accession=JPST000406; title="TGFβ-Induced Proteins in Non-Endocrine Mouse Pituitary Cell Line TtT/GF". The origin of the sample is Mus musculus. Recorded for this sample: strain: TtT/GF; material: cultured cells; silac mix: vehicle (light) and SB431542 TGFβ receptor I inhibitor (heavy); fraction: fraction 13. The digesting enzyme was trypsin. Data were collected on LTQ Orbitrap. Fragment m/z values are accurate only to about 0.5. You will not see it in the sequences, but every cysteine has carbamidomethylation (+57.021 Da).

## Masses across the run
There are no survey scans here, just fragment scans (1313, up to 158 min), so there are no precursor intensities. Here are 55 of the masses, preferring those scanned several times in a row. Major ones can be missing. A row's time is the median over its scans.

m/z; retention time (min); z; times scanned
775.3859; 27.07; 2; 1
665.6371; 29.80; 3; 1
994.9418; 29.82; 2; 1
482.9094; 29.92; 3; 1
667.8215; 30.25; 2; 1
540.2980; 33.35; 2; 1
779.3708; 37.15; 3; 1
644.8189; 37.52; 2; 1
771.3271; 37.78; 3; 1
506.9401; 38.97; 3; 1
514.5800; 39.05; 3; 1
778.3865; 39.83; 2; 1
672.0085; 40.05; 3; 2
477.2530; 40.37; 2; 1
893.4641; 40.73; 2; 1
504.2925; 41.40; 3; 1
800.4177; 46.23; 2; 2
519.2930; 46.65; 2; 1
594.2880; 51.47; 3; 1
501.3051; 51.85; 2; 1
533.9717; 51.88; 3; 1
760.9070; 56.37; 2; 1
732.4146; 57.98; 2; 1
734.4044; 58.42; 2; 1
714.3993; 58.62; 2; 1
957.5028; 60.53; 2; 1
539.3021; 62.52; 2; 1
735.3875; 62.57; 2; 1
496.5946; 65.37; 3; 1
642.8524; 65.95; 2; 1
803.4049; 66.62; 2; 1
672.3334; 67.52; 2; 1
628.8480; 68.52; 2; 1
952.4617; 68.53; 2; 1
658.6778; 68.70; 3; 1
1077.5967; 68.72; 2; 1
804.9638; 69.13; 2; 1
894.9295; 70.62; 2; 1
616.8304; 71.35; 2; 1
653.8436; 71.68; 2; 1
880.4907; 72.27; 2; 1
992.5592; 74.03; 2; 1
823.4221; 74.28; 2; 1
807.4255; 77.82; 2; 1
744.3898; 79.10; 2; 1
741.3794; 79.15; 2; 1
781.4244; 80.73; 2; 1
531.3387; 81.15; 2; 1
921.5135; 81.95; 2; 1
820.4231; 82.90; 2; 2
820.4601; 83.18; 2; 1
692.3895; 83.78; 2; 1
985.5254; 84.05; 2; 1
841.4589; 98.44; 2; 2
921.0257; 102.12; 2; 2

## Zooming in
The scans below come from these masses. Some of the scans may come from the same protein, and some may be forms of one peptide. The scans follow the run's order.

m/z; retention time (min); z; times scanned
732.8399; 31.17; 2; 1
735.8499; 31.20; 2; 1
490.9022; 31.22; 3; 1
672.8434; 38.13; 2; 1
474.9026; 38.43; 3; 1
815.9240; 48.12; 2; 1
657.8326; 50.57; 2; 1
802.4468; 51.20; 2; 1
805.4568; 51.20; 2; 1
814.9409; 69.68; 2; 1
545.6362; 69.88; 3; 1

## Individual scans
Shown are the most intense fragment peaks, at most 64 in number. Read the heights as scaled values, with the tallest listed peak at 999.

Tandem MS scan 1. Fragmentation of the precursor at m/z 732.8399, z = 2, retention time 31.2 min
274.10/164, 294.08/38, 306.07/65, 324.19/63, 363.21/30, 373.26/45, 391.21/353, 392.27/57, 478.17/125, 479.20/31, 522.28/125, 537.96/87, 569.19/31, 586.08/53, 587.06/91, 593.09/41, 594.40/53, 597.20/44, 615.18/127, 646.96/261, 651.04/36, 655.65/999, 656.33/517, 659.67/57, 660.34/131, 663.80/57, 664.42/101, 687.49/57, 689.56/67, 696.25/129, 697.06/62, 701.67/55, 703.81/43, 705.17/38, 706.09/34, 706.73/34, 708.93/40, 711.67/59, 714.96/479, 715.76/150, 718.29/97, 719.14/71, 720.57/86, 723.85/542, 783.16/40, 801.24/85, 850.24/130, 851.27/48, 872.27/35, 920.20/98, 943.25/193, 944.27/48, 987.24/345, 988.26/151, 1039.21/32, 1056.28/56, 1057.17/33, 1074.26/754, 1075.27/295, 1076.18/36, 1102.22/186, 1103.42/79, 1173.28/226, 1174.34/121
Plausible peptides:
#1 GPHADHGEAAMPFK (secure)
From: Epidermal growth factor receptor kinase substrate 8 (Eps8, Q08509)
Explained peaks: y2 (294.08); y3 (391.21); y4 (522.28); y5 (593.09); y6 (664.42); y8 (850.24); y9 (987.24); y10 (1102.22); y11 (1173.28); y12++ (655.65); b4 (363.21); b5 (478.17); b6 (615.18); b8 (801.24); b9 (872.27); b10 (943.25); b11 (1074.26); b3-H2O (274.10); b6-H2O (597.20); b8-H2O (783.16); b11-H2O (1056.28); a6 or y11++ (587.06); p-H2O++ (723.85); y3 isotope (392.27); b5 isotope (479.20); y8 isotope (851.27); b10 isotope (944.27); y9 isotope (988.26); b11-H2O isotope (1057.17); b11 isotope (1075.27); y10 isotope (1103.42); y11 isotope (1174.34)

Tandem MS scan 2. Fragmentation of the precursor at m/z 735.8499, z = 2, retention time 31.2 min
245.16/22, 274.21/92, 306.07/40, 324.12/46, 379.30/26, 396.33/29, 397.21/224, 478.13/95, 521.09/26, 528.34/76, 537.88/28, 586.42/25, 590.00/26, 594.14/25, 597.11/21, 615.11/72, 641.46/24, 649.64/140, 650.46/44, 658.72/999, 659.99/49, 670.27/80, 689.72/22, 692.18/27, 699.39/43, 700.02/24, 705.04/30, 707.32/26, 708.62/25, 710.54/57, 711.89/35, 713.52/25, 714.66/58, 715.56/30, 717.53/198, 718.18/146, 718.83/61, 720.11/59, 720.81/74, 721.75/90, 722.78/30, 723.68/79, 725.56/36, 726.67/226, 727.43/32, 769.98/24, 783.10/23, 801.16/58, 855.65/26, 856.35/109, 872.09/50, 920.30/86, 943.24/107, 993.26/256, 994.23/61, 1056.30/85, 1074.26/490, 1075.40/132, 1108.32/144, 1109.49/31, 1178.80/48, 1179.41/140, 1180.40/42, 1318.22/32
Compared with scan 1, this peptide measures about 6.02 Da heavier. The peaks in common include that scan's b5, b6, b8, b9, b10 and b11. Shifted by that mass: scan 1's y3 to 397.21, y4 to 528.34, y6 to 670.27, y8 to 856.35, y9 to 993.26.
Plausible peptides:
#1 GPHADHGEAAMPFK(+6) (secure)
From: Epidermal growth factor receptor kinase substrate 8 (Eps8, Q08509)
Explained peaks: y3 (397.21); y4 (528.34); y6 (670.27); y8 (856.35); y9 (993.26); y10 (1108.32); y11 (1179.41); y12++ (658.72); y13++ (707.32); b5 (478.13); b6 (615.11); b8 (801.16); b9 (872.09); b10 (943.24); b11 (1074.26); y12-H2O++ (649.64); b3-H2O (274.21); b6-H2O (597.11); b8-H2O (783.10); b11-H2O (1056.30); p-H2O++ (726.67); y9 isotope (994.23); b11 isotope (1075.40); y10 isotope (1109.49); y11 isotope (1180.40)

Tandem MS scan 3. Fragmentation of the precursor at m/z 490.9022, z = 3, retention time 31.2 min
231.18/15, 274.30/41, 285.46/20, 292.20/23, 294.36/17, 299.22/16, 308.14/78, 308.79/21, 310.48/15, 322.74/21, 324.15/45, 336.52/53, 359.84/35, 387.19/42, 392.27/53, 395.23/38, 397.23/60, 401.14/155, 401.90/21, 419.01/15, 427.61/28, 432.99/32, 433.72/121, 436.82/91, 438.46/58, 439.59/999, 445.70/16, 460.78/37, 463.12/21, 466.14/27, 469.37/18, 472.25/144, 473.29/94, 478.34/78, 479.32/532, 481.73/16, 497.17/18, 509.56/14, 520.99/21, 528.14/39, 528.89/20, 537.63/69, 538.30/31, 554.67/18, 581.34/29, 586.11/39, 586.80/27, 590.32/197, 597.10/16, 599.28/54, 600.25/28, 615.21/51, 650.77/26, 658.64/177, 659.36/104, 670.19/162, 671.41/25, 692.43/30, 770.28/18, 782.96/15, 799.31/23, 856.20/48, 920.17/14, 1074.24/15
The same neutral mass as scan 2, at another charge and at about the same time. The peaks in common include that scan's b5, b6, y3, y4, y6 and y12++.
Plausible peptides:
#1 GPHADHGEAAMPFK(+6) (secure)
From: Epidermal growth factor receptor kinase substrate 8 (Eps8, Q08509)
Explained peaks: y3 (397.23); y4 (528.14); y5 (599.28); y6 (670.19); y7 (799.31); y11++ (590.32); y12++ (658.64); y12+++ (439.59); b3 (292.20); b5 (478.34); b6 (615.21); b6++ (308.14); b7++ (336.52); b8++ (401.14); b9++ (436.82); b10++ (472.25); b11++ (537.63); b12++ (586.11); y12-H2O+++ (433.72); y5 isotope (600.25)

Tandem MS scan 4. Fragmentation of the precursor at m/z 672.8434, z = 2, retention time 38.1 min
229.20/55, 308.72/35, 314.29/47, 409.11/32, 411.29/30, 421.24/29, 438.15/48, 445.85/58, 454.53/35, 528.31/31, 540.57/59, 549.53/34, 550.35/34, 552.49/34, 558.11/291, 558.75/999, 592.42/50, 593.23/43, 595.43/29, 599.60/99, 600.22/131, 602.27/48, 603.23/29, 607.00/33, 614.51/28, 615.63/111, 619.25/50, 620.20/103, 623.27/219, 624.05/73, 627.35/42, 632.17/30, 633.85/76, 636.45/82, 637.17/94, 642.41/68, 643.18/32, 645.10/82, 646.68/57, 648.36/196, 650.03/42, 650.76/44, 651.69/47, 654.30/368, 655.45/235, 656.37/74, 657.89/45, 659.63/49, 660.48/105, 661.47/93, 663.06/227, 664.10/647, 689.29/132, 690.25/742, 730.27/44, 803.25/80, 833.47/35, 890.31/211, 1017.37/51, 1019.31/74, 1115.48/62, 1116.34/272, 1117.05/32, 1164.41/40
Plausible peptides:
#1 NNPESLPQHFR(+6) (secure)
From: LIM domain and actin-binding protein 1 (Lima1, Q9ERG0)
Explained peaks: y5 (690.25); y6 (803.25); y7 (890.31); y8 (1019.31); y9 (1116.34); y9++ (558.75); y10++ (615.63); b9 (1017.37); b10 (1164.41); b4-NH3 (438.15); b6-H2O (637.17); p-H2O++ (664.10)

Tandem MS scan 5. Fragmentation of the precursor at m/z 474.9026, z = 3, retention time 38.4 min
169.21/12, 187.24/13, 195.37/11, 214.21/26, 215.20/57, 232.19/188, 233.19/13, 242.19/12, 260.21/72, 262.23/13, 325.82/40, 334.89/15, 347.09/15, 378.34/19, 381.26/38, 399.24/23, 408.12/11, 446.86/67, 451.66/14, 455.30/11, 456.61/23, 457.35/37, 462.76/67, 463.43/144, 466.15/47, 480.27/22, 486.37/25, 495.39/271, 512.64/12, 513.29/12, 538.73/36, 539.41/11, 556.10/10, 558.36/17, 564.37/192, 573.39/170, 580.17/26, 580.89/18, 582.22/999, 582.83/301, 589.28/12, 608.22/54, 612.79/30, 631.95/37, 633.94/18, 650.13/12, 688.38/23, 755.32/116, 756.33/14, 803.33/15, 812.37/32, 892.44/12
Plausible peptides:
#1 CVSSPHFQVAER(+6) (secure)
From: Serine/threonine-protein phosphatase 2A 56 kDa regulatory subunit (Ppp2r5d, Q7TNL5) (or a close relative)
Explained peaks: y3 (381.26); y4 (480.27); y5 (608.22); y6 (755.32); y7++ (446.86); y8++ (495.39); y9++ (538.73); y10++ (582.22); y11++ (631.95); b2 (260.21); y8-H2O++ (486.37); y10-H2O++ (573.39); b7-H2O++ (399.24); b11-H2O++ (612.79); a2 (232.19); y6 isotope (756.33)

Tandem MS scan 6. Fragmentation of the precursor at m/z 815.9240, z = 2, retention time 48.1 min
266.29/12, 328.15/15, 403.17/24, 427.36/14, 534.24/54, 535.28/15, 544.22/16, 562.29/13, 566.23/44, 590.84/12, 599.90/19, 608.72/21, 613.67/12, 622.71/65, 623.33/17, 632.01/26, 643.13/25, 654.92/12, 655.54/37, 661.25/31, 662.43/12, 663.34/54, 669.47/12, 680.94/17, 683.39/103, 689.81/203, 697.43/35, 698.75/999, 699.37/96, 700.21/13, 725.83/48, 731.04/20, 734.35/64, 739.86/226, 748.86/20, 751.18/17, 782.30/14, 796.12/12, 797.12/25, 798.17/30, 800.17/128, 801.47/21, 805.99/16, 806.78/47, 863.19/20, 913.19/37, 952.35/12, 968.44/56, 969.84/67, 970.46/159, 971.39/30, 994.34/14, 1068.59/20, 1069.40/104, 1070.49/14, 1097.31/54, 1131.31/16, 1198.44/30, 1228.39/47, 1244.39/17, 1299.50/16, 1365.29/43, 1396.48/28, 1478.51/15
Plausible peptides:
#1 YAPTEVGLHEMHIK(+6) (secure)
From: Filamin-B (Flnb, Q80X90)
Explained peaks: y3 (403.17); y5 (663.34); y6 (800.17); y7 (913.19); y8 (970.46); y9 (1069.40); y10 (1198.44); y12 (1396.48); y12++ (698.75); y13++ (734.35); b6 (661.25); b9 (968.44); b10 (1097.31); b11 (1228.39); b12 (1365.29); b12++ (683.39); b13++ (739.86); y12-H2O++ (689.81); b6-H2O (643.13); p-H2O++ (806.78); b6 isotope (662.43); y8 isotope (971.39); y9 isotope (1070.49)

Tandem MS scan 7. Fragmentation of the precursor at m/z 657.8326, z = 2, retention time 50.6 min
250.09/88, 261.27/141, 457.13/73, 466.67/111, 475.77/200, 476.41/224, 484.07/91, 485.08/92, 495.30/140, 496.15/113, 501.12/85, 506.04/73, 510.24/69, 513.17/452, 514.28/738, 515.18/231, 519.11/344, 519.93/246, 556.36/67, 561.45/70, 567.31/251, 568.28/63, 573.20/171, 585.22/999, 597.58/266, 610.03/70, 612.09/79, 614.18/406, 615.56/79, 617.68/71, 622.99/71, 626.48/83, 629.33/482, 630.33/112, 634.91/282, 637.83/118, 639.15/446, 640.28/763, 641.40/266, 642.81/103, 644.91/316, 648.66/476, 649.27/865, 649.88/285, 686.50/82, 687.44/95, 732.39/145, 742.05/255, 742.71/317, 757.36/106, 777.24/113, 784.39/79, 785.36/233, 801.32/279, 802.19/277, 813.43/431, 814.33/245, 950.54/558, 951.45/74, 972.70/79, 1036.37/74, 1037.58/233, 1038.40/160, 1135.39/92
Plausible peptides:
#1 NYSHALDGLYR(+6) (secure)
From: Mitochondrial dicarboxylate carrier (Slc25a10, Q9QZD8)
Explained peaks: y3 (457.13); y4 (514.28); y5 (629.33); y7 (813.43); y8 (950.54); y8++ (475.77); y9 (1037.58); y9++ (519.11); b5 (573.20); b7 (801.32); y9-H2O++ (510.24); b4-NH3 (485.08); b7-NH3 (784.39); a2 (250.09); p-H2O++ (649.27); y4 isotope (515.18); y5 isotope (630.33); y7 isotope (814.33); y8 isotope (951.45); y9 isotope (1038.40)

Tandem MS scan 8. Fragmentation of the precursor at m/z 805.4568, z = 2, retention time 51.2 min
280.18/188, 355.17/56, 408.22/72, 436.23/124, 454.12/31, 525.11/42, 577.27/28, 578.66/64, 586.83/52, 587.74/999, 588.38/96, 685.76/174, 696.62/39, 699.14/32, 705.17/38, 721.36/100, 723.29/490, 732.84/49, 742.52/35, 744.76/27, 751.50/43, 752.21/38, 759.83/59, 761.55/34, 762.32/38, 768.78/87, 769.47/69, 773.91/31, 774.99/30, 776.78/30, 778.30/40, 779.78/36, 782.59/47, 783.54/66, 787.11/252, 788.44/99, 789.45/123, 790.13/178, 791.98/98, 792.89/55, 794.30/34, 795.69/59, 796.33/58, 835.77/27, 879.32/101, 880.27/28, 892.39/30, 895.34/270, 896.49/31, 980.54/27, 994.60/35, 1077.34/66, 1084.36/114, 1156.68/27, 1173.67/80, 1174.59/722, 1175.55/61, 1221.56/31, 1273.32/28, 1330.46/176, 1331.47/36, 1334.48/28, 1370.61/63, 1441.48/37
Plausible peptides:
#1 APAPVPPGTVTQVDVR(+6) (secure)
From: Epidermal growth factor receptor kinase substrate 8 (Eps8, Q08509)
Explained peaks: y2 (280.18); y6 (723.29); y9 (980.54); y11 (1174.59); y11++ (587.74); y13 (1370.61); y13++ (685.76); y14++ (721.36); b5 (436.23); b9 (788.44); b14 (1330.46); y11-H2O (1156.68); a5 (408.22); p-H2O++ (796.33); y11 isotope (1175.55); b14 isotope (1331.47)

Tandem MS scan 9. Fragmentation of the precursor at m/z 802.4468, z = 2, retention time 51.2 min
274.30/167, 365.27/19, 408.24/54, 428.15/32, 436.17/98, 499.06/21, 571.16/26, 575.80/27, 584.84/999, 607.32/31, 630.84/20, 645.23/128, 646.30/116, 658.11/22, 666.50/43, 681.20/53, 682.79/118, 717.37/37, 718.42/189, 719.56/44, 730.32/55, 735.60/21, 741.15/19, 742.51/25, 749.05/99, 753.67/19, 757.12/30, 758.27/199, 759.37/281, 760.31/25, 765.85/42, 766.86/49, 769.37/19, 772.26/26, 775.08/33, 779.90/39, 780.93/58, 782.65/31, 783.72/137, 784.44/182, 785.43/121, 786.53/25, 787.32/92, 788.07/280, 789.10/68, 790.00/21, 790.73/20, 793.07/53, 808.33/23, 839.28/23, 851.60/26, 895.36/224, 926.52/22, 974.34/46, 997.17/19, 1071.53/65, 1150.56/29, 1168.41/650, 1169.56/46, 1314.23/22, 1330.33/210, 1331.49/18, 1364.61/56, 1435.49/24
Against scan 8, this peptide measures about 6.02 Da lighter. Shared peaks include that scan's b5, b9 and b14. Moved by the same mass, divided by the ion's charge: scan 8's y2 to 274.30, y6 to 717.37, y9 to 974.34, y11 to 1168.41, y11++ to 584.84.
Plausible peptides:
#1 APAPVPPGTVTQVDVR (secure)
From: Epidermal growth factor receptor kinase substrate 8 (Eps8, Q08509)
Explained peaks: y2 (274.30); y6 (717.37); y9 (974.34); y10 (1071.53); y11 (1168.41); y11++ (584.84); y13 (1364.61); y13++ (682.79); y14++ (718.42); y15++ (766.86); b5 (436.17); b9 (788.07); b14 (1330.33); y11-H2O (1150.56); a5 (408.24); b9 isotope (789.10); y11 isotope (1169.56); b14 isotope (1331.49)

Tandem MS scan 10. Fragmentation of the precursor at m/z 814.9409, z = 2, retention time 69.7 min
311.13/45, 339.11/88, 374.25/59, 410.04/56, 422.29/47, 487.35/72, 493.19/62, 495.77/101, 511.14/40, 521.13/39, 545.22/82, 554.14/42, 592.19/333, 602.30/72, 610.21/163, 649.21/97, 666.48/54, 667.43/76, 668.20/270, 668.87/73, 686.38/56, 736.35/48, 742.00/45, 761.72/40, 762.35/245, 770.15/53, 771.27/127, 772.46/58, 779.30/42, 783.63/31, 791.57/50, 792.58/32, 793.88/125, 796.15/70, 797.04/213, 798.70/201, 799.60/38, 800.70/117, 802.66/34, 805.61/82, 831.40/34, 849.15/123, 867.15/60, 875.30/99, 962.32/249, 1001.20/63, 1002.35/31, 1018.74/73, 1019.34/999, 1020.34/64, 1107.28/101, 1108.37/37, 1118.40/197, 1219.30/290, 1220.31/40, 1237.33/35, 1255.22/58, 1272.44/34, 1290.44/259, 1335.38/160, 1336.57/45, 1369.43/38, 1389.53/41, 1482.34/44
Plausible peptides:
#1 APAVATVGSICDLNLK (secure)
From: Filamin-B (Flnb, Q80X90)
Explained peaks: y3 (374.25); y4 (487.35); y5 (602.30); y6 (762.35); y7 (875.30); y8 (962.32); y9 (1019.34); y10 (1118.40); y11 (1219.30); y12 (1290.44); y13 (1389.53); y15++ (779.30); b4 (339.11); b5 (410.04); b6 (511.14); b7 (610.21); b10 (867.15); b14 (1369.43); y12-H2O (1272.44); b6-H2O (493.19); b7-H2O (592.19); b8-H2O (649.21); b9-H2O (736.35); b10-H2O (849.15); b13-H2O (1237.33); a4 (311.13); p-H2O++ (805.61); y9 isotope (1020.34); y11 isotope (1220.31)

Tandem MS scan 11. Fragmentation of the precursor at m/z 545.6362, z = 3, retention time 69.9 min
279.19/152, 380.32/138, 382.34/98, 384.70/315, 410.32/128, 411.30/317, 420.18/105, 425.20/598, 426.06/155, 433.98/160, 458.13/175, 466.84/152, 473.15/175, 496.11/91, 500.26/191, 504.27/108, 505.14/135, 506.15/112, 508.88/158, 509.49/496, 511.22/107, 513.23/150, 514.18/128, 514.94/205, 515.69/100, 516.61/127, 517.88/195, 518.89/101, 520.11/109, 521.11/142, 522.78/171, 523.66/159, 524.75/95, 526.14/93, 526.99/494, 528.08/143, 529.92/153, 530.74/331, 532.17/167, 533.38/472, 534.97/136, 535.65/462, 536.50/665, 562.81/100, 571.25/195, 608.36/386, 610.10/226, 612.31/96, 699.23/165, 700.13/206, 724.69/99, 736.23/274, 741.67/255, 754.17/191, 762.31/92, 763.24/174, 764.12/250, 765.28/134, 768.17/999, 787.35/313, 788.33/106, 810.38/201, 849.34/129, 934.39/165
Relative to scan 10, the neutral mass is about 6.02 Da heavier. Shared peaks include that scan's b6 and b7. Moved by the same mass: scan 10's y5 to 608.36, y6 to 768.17.
Plausible peptides:
#1 APAVATVGSICDLNLK(+6) (favoured)
From: Filamin-B (Flnb, Q80X90), if the peptide is right
Explained peaks: y5 (608.36); y6 (768.17); y6++ (384.70); y9++ (513.23); b6 (511.22); b7 (610.10); b9 (754.17); b10++ (433.98); b15++ (741.67); b10-H2O++ (425.20); y10++ or b12-H2O++ (562.81)

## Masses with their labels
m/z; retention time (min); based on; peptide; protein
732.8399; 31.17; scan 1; GPHADHGEAAMPFK; Eps8
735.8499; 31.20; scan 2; GPHADHGEAAMPFK(+6); Eps8
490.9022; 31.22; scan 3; GPHADHGEAAMPFK(+6); Eps8
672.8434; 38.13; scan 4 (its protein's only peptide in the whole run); NNPESLPQHFR(+6); Lima1 (rests on one peptide)
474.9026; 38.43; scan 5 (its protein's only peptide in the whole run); CVSSPHFQVAER(+6); Ppp2r5d (or a close relative) (rests on one peptide)
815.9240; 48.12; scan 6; YAPTEVGLHEMHIK(+6); Flnb
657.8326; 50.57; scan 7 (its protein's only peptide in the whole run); NYSHALDGLYR(+6); Slc25a10 (rests on one peptide)
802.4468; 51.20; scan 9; APAPVPPGTVTQVDVR; Eps8
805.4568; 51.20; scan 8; APAPVPPGTVTQVDVR(+6); Eps8
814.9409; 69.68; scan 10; APAVATVGSICDLNLK; Flnb
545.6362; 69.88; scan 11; APAVATVGSICDLNLK(+6) (uncertain); Flnb, if the peptide is right

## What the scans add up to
- Scans 1, 2, 3, 8 and 9: 2 peptides of Epidermal growth factor receptor kinase substrate 8 (Eps8, Q08509). These scans cover residues 215-230 and 500-513 of its 821 residues.
- Scans 6 and 10: 2 peptides of Filamin-B (Flnb, Q80X90). These scans cover residues 1788-1801 and 2105-2120 of its 2602 residues. Scan 11 may belong here too.